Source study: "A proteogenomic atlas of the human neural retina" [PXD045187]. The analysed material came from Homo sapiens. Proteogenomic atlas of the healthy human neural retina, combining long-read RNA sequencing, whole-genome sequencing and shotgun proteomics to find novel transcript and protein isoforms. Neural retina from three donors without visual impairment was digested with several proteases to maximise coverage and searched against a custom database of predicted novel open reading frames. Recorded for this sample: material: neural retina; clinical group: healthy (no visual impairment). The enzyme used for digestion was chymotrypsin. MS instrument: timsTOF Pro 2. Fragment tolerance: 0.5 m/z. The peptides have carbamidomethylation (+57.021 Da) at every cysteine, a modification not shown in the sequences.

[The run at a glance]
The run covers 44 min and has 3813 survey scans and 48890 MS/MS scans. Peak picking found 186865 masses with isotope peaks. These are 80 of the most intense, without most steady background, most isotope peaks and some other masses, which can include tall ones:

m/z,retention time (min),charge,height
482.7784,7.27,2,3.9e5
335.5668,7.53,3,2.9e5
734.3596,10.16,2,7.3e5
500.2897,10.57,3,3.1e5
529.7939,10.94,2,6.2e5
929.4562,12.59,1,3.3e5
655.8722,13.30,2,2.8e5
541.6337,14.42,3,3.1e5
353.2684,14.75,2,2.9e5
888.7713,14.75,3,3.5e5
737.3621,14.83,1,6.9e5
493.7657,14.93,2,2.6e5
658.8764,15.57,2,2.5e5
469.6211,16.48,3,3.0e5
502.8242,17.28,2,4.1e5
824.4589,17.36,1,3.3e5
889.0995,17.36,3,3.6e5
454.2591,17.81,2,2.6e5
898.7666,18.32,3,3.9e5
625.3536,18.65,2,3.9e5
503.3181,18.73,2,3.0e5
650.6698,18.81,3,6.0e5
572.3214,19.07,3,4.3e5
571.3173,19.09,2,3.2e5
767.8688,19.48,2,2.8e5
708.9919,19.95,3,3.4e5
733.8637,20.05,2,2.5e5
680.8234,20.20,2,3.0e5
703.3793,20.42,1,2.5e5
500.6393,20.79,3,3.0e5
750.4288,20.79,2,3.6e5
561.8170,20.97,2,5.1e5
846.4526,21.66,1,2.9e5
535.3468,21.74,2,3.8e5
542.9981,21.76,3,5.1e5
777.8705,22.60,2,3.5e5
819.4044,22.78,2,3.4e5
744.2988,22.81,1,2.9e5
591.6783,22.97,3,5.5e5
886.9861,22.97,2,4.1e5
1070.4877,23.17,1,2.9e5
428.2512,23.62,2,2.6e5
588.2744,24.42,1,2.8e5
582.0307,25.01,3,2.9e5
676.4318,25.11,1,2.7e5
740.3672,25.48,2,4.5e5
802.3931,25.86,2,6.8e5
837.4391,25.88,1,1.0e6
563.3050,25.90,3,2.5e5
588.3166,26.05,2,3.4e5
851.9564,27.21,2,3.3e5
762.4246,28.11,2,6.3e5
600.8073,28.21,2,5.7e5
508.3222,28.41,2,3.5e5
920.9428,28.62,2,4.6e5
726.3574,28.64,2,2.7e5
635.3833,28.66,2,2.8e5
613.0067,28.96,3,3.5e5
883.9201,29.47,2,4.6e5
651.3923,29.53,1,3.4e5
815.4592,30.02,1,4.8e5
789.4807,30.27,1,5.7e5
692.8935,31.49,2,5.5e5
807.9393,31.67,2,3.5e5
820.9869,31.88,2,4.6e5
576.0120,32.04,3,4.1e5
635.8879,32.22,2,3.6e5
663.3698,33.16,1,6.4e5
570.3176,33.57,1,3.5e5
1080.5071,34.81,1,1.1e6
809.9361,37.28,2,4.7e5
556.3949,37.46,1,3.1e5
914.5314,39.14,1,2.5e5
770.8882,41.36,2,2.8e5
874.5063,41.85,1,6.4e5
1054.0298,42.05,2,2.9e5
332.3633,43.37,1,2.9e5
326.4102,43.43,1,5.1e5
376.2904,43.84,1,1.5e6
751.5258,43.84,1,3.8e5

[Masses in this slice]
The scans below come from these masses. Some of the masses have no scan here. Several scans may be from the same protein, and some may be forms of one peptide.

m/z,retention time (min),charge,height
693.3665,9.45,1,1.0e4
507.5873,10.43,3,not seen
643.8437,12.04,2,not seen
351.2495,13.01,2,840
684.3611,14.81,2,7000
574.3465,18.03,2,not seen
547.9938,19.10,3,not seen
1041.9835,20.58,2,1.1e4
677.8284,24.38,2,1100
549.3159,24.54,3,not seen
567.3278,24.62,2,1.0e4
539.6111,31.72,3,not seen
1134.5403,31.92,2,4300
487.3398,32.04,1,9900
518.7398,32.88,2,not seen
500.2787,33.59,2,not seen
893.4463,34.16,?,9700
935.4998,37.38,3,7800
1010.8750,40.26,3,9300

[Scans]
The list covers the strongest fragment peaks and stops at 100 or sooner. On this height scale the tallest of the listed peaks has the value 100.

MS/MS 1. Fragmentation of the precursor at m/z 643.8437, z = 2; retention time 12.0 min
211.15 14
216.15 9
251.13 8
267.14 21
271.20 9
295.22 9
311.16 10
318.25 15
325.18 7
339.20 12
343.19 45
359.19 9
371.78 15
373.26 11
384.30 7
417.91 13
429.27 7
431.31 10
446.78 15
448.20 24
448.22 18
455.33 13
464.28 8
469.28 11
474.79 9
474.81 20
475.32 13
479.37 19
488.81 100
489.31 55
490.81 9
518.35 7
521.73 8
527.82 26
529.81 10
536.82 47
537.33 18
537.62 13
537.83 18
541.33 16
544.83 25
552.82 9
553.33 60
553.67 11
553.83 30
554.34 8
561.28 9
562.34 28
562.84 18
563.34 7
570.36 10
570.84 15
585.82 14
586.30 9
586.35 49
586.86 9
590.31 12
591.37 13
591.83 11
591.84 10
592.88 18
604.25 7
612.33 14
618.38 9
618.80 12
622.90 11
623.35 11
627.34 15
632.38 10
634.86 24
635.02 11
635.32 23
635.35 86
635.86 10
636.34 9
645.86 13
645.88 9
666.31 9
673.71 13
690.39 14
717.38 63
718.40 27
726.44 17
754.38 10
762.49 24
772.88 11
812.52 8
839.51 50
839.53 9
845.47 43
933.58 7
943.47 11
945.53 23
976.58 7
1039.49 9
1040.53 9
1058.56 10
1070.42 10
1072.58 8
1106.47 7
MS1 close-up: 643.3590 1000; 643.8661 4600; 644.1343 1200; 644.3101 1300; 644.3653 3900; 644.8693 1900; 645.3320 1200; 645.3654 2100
Ranked matches: {"DVQVKRIHEY": "very strong"}
Fragment assignments:
mz,ion
311.16,y2
325.18,b3-H2O
343.19,b3
359.19,y5++
448.20,y3
488.81,b8++
536.82,y8++
553.33,b9++ or b5-NH3
561.28,y4
570.36,b5
586.35,y9++
634.86,precursor-H2O++
717.38,y5
718.40,y5 iso1
726.44,b6
839.51,b7
845.47,y6
976.58,b8
1072.58,y8

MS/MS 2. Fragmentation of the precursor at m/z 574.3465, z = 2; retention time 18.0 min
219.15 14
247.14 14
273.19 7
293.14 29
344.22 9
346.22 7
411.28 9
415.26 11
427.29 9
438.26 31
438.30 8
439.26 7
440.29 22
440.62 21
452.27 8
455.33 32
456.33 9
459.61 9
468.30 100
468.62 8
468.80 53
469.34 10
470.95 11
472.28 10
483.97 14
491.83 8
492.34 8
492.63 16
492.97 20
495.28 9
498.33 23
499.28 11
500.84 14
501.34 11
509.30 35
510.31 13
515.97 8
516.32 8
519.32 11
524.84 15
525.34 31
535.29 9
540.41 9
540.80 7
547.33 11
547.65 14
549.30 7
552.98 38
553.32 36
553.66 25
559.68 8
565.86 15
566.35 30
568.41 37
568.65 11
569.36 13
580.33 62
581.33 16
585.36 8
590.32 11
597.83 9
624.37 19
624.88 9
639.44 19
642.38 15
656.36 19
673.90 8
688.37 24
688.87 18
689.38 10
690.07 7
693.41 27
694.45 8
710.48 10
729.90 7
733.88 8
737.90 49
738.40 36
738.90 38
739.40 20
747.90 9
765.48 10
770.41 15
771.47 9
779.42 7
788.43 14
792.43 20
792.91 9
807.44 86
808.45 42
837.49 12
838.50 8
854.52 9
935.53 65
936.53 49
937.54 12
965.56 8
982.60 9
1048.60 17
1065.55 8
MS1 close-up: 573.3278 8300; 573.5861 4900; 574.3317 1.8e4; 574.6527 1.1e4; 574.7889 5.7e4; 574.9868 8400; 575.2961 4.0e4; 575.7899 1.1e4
Ranked matches: {"VLKNIAASGKF": "very strong"}
Fragment assignments:
mz,ion
427.29,a4
438.26,y4
455.33,b4
456.33,b4 iso1
468.30,y9++
509.30,y5
510.31,y5 iso1
515.97,y10-H2O++
524.84,y10++
568.41,b5
580.33,y6
581.33,y6 iso1
639.44,b6
693.41,y7
694.45,y7 iso1
710.48,b7
779.42,b8-H2O
807.44,y8
808.45,y8 iso1
837.49,b9-NH3
838.50,b9-NH3 iso1
854.52,b9
935.53,y9
936.53,y9 iso1
965.56,b10-NH3
982.60,b10
1048.60,y10

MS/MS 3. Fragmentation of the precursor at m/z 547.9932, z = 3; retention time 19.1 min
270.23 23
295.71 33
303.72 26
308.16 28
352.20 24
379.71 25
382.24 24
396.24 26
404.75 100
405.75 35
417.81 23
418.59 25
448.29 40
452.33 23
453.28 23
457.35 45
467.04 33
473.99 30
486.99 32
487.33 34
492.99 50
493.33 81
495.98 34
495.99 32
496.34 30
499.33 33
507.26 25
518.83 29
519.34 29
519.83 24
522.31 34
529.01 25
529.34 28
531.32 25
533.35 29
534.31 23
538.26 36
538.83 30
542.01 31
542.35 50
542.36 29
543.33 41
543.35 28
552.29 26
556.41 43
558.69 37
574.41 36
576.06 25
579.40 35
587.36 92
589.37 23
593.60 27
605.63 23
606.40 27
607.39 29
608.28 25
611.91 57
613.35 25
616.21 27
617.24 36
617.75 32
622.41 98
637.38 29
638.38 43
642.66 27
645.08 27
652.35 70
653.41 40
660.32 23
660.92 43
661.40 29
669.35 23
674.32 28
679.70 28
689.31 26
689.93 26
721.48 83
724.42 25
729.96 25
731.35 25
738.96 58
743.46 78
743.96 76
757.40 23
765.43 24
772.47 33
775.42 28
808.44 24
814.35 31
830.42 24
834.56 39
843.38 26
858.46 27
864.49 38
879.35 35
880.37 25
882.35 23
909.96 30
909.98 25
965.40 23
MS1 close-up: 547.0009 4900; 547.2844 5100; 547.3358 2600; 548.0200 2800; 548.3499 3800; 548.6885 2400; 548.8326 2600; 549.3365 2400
Ranked matches: {"GVAKIHSDIVKTKVF": "very strong"}
Fragment assignments:
mz,ion
303.72,b6++
404.75,b8++
417.81,y7++
452.33,b5-NH3 or b9-H2O++
518.83,y9++
542.35,precursor-H2O+++
587.36,y10++
589.37,b6-NH3
606.40,b6
622.41,y5
721.48,y6
738.96,b14++
743.46,y13++
808.44,b8
834.56,y7

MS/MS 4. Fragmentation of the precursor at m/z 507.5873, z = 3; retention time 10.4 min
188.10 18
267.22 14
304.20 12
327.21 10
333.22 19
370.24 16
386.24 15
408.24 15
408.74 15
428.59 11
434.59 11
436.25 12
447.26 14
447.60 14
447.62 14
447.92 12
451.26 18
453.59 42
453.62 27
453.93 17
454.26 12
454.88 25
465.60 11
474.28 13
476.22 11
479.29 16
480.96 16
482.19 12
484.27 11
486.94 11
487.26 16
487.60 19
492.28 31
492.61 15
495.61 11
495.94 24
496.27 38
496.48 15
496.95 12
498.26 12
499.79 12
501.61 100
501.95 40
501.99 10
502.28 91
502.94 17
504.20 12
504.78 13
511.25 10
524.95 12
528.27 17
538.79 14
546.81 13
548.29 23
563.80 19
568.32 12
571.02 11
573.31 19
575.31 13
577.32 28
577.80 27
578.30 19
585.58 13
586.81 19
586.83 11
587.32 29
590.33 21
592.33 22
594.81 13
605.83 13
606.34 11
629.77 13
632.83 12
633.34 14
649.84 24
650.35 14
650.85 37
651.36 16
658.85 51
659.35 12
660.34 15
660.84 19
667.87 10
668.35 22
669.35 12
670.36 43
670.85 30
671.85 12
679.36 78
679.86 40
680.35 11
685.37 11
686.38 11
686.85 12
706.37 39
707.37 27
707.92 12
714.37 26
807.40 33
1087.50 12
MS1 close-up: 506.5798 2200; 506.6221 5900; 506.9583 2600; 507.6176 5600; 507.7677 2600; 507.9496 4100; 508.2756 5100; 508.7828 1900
Ranked matches: {"YGKVEHTNTGTKW": "very strong"}
Fragment assignments:
mz,ion
333.22,y2
408.24,b7++
453.59,y12+++
474.28,y4-NH3
501.61,precursor-H2O+++
575.31,y5-NH3
577.32,b5
586.81,y10++
592.33,y5
594.81,b11++
650.85,y11++
658.85,b12++
679.36,y12++
706.37,y6
714.37,b6
807.40,y7
1087.50,b10

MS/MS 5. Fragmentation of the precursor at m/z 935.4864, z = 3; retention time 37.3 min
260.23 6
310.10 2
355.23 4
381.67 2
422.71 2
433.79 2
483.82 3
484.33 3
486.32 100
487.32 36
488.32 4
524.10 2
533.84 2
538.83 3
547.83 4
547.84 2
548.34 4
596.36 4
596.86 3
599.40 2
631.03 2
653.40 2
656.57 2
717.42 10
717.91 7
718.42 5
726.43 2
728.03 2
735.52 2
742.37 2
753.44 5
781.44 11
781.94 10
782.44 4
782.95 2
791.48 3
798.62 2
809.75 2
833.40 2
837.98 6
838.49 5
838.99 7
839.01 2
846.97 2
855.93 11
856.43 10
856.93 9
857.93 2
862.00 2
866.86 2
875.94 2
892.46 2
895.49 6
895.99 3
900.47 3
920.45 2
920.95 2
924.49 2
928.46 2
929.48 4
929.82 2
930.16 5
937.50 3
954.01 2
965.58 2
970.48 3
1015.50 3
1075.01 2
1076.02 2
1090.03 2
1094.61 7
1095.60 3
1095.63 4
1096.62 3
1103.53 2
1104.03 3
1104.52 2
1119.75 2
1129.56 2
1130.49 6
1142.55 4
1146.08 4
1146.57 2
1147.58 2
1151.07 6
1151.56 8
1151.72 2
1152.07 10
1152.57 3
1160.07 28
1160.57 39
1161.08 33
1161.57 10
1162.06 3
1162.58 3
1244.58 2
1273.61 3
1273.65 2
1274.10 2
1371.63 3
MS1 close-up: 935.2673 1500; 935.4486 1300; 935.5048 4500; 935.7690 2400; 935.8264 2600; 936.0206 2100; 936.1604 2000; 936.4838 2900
Ranked matches: {"TTTPRPVIVEPLEQLDDEDGLPEKL": "very strong"}
Fragment assignments:
mz,ion
260.23,y2
486.32,y4
487.32,y4 iso1
547.83,b10++
596.36,b11++
599.40,y5
717.42,b13++
781.44,b14++
837.98,b15++
855.93,y15++
895.49,b16++
900.47,y8
920.45,y16++
1015.50,y9
1094.61,b10
1095.60,b10 iso1
1103.53,b20++
1130.49,y10
1152.07,b21-NH3++
1160.57,b21++
1371.63,y12

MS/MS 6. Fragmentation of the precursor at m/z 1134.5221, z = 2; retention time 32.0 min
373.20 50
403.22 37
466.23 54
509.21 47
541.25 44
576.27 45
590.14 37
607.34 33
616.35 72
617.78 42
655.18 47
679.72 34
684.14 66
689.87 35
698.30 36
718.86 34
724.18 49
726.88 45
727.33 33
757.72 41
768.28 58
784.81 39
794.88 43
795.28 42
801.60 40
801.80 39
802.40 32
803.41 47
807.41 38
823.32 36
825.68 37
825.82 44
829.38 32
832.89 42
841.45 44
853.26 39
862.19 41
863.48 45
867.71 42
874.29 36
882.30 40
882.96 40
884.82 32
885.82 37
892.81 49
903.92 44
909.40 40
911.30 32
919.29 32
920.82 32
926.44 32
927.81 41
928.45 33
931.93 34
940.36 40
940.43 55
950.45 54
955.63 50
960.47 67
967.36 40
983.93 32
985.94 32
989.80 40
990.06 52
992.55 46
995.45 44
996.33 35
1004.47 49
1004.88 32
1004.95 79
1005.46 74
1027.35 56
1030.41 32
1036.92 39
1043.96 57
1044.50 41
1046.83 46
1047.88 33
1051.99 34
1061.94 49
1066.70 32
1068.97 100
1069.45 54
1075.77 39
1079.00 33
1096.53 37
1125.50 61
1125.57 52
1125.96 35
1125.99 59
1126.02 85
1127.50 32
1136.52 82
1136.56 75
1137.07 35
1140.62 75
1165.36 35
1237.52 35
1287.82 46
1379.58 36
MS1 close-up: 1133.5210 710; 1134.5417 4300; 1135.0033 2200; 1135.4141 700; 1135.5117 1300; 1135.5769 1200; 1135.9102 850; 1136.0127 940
Ranked matches: {"TYEDGSDDLKLAASGEGGLQEL": "very strong"}
Fragment assignments:
mz,ion
509.21,b4
616.35,y6
768.28,b7
960.47,y10
1125.50,precursor-H2O++
1237.52,b11
1379.58,b13

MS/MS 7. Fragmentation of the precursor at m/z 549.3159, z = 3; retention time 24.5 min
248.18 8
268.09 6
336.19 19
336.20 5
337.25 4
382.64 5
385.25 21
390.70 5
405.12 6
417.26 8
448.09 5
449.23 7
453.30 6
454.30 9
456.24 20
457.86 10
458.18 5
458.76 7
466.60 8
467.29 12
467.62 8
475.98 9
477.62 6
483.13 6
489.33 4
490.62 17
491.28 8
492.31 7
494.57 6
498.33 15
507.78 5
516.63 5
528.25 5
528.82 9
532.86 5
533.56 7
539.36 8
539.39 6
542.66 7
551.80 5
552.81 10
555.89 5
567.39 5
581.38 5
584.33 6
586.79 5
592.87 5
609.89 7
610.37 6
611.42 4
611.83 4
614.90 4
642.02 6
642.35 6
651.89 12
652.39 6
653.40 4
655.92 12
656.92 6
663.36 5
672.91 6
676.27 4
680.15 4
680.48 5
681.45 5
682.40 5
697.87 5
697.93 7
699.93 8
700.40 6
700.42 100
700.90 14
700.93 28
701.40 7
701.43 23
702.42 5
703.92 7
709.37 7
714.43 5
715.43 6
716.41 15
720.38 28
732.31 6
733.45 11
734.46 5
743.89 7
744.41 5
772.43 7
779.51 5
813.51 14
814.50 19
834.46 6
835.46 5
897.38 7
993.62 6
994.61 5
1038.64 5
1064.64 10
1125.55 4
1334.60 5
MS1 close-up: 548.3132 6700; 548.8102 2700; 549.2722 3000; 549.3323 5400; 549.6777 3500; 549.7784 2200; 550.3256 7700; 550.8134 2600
Ranked matches: {"FVPRTVIIGGKAAPGY": "strong"}
Fragment assignments:
mz,ion
336.19,y3
417.26,y9++
467.29,y14+++
584.33,b5-NH3
651.89,y13++
655.92,b13++
663.36,y7
682.40,b6-H2O
700.90,y14++
720.38,y8
813.51,b7

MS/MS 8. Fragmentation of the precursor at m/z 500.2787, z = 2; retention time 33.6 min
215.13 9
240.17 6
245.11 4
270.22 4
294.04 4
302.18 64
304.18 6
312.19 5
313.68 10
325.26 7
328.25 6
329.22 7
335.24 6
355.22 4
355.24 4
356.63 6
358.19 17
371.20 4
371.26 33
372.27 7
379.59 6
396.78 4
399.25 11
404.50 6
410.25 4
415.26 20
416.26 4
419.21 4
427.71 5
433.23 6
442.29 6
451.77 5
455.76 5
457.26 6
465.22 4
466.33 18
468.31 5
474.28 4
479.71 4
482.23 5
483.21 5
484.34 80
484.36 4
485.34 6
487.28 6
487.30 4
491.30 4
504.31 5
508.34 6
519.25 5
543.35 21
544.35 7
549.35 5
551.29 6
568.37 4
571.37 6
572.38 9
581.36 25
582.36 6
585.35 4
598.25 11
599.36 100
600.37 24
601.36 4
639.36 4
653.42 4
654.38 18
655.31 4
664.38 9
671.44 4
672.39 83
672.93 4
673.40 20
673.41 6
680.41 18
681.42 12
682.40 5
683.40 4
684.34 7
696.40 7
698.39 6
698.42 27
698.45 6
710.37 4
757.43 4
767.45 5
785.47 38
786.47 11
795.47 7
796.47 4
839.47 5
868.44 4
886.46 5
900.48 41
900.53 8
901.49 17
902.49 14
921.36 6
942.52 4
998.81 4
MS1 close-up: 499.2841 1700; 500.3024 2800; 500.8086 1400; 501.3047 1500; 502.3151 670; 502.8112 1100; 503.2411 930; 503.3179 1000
Ranked matches: {"VDIEKLPW": "very strong"}
Fragment assignments:
mz,ion
215.13,b2
302.18,y2
328.25,b3
415.26,y3
416.26,y3 iso1
457.26,b4
543.35,y4
544.35,y4 iso1
568.37,b5-NH3
585.35,b5
654.38,y5-H2O
672.39,y5
680.41,b6-H2O
698.42,b6
785.47,y6
786.47,y6 iso1
795.47,b7
796.47,b7 iso1
900.48,y7

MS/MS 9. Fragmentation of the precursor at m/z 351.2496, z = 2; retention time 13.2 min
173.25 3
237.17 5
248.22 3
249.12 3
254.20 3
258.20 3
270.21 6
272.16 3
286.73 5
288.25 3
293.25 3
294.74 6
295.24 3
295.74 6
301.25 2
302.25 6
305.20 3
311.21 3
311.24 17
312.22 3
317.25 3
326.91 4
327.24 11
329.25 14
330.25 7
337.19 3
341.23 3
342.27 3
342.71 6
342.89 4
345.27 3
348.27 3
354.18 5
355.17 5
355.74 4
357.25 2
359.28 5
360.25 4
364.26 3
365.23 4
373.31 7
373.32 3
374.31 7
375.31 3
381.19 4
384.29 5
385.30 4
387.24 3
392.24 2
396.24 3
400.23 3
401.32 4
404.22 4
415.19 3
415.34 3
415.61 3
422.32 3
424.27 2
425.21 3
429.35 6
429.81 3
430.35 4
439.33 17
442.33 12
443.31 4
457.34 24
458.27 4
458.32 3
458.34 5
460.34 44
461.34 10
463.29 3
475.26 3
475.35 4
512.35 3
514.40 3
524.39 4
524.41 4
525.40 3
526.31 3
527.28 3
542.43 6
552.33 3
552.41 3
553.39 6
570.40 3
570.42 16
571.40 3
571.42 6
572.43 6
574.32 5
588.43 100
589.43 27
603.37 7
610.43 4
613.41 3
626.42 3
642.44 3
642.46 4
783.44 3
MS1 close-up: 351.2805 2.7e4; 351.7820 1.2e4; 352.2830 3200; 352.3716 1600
Ranked matches: no peptide assigned

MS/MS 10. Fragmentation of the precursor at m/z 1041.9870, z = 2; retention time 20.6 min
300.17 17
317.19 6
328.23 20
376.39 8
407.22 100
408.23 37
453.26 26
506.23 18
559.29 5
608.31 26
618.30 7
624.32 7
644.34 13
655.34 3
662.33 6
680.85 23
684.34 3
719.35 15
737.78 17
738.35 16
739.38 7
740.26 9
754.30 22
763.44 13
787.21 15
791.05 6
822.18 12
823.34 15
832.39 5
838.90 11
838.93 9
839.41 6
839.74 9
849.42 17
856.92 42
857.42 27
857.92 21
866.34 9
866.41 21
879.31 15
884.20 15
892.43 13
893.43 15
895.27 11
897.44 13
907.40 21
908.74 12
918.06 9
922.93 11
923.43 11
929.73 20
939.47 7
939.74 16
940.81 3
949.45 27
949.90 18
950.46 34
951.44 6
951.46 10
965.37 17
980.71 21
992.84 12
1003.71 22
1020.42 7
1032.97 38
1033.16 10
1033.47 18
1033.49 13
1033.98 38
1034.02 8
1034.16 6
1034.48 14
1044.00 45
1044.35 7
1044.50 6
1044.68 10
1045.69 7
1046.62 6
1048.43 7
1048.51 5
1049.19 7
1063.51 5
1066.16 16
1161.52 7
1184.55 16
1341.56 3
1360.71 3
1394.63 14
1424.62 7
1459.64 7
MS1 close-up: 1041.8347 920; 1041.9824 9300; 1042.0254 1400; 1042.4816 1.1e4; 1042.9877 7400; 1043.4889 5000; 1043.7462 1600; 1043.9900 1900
Ranked matches: {"GQGGAGPVGGQGPRGMGPGTPAGY": "very strong"}
Fragment assignments:
mz,ion
300.17,b4
407.22,y4
408.23,y4 iso1
624.32,b8
644.34,y7-H2O
662.33,y7
719.35,y8
738.35,b10
739.38,b10 iso1
832.39,y9-H2O
849.42,b11-NH3
856.92,y19++
866.41,b11
892.43,y20++
907.40,y10
923.43,b12
949.45,y22++
1020.42,b13
1032.97,precursor-H2O++
1063.51,y11
1459.64,y16

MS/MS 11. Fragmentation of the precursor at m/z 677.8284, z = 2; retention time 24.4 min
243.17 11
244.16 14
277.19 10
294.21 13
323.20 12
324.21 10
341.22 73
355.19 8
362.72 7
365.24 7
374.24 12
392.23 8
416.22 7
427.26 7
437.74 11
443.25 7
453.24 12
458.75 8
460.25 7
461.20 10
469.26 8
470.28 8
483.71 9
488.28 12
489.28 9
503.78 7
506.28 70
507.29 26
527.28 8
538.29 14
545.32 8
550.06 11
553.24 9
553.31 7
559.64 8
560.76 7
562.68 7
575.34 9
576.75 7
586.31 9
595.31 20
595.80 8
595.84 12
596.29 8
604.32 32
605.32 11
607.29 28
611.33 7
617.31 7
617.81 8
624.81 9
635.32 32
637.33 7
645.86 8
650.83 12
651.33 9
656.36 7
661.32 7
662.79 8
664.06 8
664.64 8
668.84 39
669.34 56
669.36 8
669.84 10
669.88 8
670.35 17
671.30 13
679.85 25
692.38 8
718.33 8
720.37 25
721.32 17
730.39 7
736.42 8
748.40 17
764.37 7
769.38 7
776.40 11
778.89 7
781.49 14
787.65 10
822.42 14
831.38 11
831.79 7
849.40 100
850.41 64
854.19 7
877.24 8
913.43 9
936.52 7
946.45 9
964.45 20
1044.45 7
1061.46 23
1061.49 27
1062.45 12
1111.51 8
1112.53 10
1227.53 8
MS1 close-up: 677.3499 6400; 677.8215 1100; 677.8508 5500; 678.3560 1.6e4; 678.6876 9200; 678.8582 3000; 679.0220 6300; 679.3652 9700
Ranked matches: {"KDFSELEPDKF": "very strong"}
Fragment assignments:
mz,ion
244.16,b2
277.19,y2-NH3
294.21,y2
374.24,b3-NH3
392.23,y3-NH3
460.25,b4-H2O
461.20,b4-NH3
488.28,y4-H2O
506.28,y4
507.29,y4 iso1
607.29,b5
617.31,y5-H2O
635.32,y5
668.84,precursor-H2O++
692.38,a6
720.37,b6
730.39,y6-H2O
748.40,y6
831.38,b7-H2O
849.40,b7
850.41,b7 iso1
946.45,b8
964.45,y8
1044.45,b9-NH3
1061.49,b9
1062.45,b9 iso1
1111.51,y9

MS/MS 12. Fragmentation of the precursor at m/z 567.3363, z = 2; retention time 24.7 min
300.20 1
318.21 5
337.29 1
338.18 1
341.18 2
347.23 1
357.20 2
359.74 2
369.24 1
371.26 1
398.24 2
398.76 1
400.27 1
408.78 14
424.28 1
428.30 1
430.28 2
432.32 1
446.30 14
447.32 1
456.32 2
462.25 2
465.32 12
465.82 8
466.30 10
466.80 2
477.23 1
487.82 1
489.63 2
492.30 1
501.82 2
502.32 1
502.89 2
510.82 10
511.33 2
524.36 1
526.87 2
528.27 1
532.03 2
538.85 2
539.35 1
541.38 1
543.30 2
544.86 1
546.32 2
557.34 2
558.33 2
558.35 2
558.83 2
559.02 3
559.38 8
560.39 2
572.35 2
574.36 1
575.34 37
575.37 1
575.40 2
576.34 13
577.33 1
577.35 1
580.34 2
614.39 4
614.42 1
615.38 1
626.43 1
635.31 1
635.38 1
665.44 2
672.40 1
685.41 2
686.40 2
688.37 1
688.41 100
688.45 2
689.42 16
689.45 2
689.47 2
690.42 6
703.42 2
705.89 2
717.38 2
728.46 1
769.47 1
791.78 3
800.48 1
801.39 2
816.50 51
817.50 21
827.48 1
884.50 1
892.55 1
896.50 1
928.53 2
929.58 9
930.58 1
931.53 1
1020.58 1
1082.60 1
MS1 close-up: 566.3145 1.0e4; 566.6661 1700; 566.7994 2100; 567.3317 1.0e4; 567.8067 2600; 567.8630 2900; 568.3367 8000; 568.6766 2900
Ranked matches: {"GFIKLESRAL": "very strong"}
Fragment assignments:
mz,ion
318.21,b3
408.78,y7++
446.30,y4 or b4
465.32,y8++
538.85,y9++
559.38,b5
560.39,b5 iso1
575.34,y5
688.41,y6
816.50,y7
817.50,y7 iso1
929.58,y8
930.58,y8 iso1

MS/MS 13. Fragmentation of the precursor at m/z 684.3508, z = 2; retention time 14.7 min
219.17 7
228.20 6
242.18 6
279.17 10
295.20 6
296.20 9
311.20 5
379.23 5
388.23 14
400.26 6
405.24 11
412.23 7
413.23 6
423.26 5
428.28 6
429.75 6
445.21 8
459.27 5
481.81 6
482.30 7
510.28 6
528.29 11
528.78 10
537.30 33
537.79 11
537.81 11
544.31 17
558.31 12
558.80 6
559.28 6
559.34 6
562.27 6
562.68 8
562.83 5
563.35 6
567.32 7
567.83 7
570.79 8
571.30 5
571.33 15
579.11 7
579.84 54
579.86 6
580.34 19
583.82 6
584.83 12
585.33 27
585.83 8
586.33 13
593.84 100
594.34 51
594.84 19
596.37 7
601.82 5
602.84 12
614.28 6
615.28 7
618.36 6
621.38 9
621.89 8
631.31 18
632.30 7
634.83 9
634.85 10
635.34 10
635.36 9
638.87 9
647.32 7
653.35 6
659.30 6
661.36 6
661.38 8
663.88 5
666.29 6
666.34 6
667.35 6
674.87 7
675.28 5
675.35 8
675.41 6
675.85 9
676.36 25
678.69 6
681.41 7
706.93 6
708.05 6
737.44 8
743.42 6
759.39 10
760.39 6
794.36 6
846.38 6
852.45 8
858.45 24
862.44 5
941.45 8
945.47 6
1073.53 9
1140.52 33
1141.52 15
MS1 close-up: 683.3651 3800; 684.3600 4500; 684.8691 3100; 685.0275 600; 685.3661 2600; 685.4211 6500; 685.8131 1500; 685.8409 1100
Ranked matches: {"VKCQDKVSQLY": "very strong"}
Fragment assignments:
mz,ion
228.20,b2
295.20,y2
388.23,b3
405.24,y3-H2O
423.26,y3
510.28,y4
537.30,b9++
593.84,b10++
614.28,b5-NH3
631.31,b5
632.30,b5 iso1
634.85,y10++
737.44,y6
759.39,b6
760.39,b6 iso1
852.45,y7
858.45,b7
945.47,b8
1073.53,b9
1140.52,y9
1141.52,y9 iso1

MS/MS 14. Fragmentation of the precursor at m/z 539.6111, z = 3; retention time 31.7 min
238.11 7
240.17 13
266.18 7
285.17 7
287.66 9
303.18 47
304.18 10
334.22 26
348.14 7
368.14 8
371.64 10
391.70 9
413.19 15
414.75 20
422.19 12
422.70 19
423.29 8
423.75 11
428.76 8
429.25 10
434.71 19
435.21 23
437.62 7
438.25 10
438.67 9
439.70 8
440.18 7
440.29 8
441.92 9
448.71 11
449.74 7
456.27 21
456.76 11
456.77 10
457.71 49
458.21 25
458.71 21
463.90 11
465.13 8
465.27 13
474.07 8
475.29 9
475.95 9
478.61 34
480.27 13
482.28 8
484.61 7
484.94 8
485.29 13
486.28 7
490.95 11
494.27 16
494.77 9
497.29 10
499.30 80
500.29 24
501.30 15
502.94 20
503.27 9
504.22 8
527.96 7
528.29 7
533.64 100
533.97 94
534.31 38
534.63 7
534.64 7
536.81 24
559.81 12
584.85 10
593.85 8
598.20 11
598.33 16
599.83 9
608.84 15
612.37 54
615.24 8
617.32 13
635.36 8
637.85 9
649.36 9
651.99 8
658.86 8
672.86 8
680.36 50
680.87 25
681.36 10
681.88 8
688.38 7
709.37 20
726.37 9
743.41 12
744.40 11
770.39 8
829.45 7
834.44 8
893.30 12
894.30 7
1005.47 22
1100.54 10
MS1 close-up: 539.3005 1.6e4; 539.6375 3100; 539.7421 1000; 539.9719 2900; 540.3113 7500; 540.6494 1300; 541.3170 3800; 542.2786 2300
Ranked matches: {"EKSRPEFMLPVHF": "strong"}
Fragment assignments:
mz,ion
240.17,b2-H2O
285.17,y2-H2O
303.18,y2
499.30,y4
500.29,y4 iso1
503.27,b8++
533.64,precursor-H2O+++
559.81,b9++
598.33,b5
612.37,y5
680.36,y11++
709.37,b6-H2O
726.37,b12++
743.41,y6
1005.47,b8
1100.54,b9-H2O

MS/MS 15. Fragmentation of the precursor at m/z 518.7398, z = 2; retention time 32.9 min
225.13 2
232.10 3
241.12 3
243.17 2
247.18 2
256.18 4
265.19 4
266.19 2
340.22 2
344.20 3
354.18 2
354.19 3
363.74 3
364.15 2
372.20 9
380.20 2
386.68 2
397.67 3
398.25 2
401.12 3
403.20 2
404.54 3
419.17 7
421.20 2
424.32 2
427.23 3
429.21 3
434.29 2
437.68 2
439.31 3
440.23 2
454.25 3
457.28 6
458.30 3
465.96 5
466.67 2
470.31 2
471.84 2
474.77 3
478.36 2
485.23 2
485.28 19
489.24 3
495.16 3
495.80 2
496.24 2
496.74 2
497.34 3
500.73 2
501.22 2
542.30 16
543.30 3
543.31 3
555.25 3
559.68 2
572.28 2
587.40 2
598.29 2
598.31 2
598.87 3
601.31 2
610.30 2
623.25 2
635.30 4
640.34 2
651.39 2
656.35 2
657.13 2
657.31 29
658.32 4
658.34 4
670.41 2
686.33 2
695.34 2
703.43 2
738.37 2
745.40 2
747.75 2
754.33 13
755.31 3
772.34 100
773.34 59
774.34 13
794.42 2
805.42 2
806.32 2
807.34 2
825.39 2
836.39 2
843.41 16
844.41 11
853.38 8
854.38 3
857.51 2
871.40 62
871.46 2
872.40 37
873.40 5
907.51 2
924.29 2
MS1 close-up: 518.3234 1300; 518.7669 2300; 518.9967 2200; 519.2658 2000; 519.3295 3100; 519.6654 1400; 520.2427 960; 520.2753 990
Ranked matches: {"HSFLGDDVF": "very strong"}
Fragment assignments:
mz,ion
225.13,b2
265.19,y2
344.20,a3
354.19,b3-H2O
372.20,b3
380.20,y3
485.28,b4
495.16,y4
542.30,b5
543.30,b5 iso1
657.31,b6
658.32,b6 iso1
754.33,b7-H2O
755.31,b7-H2O iso1
772.34,b7
773.34,b7 iso1
794.42,y7-H2O
843.41,a8
853.38,b8-H2O
854.38,b8-H2O iso1
871.40,b8

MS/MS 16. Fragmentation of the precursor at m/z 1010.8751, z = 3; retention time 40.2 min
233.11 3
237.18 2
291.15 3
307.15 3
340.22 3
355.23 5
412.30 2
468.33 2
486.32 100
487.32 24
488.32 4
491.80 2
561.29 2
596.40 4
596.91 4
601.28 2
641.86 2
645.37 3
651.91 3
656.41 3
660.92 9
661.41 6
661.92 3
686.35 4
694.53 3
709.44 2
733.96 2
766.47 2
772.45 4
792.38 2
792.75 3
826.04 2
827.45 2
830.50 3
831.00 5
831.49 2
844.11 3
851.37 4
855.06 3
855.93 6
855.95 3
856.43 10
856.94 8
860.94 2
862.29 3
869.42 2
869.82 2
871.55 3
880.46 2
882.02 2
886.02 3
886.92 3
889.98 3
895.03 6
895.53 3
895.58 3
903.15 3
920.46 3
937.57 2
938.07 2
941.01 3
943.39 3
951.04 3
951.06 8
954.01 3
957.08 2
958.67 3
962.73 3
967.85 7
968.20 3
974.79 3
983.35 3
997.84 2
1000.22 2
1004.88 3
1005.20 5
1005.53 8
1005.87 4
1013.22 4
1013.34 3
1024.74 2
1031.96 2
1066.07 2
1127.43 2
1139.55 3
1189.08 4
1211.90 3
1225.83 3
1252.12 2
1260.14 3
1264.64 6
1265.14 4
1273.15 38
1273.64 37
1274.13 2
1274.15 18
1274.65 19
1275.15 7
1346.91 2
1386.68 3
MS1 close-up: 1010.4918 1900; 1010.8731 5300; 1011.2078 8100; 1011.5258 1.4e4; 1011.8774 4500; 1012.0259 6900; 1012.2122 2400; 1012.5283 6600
Ranked matches: {"LLTTTPRPVIVEPLEQLDDEDGLPEKL": "strong"}
Fragment assignments:
mz,ion
486.32,y4
487.32,y4 iso1
656.41,y6
660.92,b12++
880.46,b8
1273.15,b23++

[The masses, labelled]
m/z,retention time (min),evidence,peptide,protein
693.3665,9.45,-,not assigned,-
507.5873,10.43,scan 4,YGKVEHTNTGTKW,PYGL
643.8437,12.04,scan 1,DVQVKRIHEY,PYGL
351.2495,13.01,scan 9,not assigned,-
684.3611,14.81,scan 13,VKCQDKVSQLY,PYGL
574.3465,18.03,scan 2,VLKNIAASGKF,PYGL
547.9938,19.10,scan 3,GVAKIHSDIVKTKVF,PYGL
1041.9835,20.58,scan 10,GQGGAGPVGGQGPRGMGPGTPAGY,SFPQ
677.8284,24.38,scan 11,KDFSELEPDKF,PYGL
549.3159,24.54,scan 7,FVPRTVIIGGKAAPGY,PYGL
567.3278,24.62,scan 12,GFIKLESRAL,SFPQ
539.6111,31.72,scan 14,EKSRPEFMLPVHF,PYGL
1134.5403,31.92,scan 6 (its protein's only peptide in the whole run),TYEDGSDDLKLAASGEGGLQEL,DBN1 (rests on one peptide)
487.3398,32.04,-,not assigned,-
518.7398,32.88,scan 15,HSFLGDDVF,PYGL
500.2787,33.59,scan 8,VDIEKLPW,PYGL
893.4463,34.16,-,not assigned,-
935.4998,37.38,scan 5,TTTPRPVIVEPLEQLDDEDGLPEKL,SFPQ
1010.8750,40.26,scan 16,LLTTTPRPVIVEPLEQLDDEDGLPEKL,SFPQ

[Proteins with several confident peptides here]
- Scans 1, 2, 3, 4, 7, 8, 11, 13, 14 and 15: 10 peptides of Glycogen phosphorylase, liver form (PYGL, P06737). These scans cover residues 191-216, 355-362, 455-480, 523-531, 565-574, 599-614, 782-792 and 802-812 of its 847 residues.
- Scans 5, 10, 12 and 16: 4 peptides of Splicing factor, proline- and glutamine-rich (SFPQ, P23246). These scans cover residues 335-344, 437-463 and 668-691 of its 707 residues.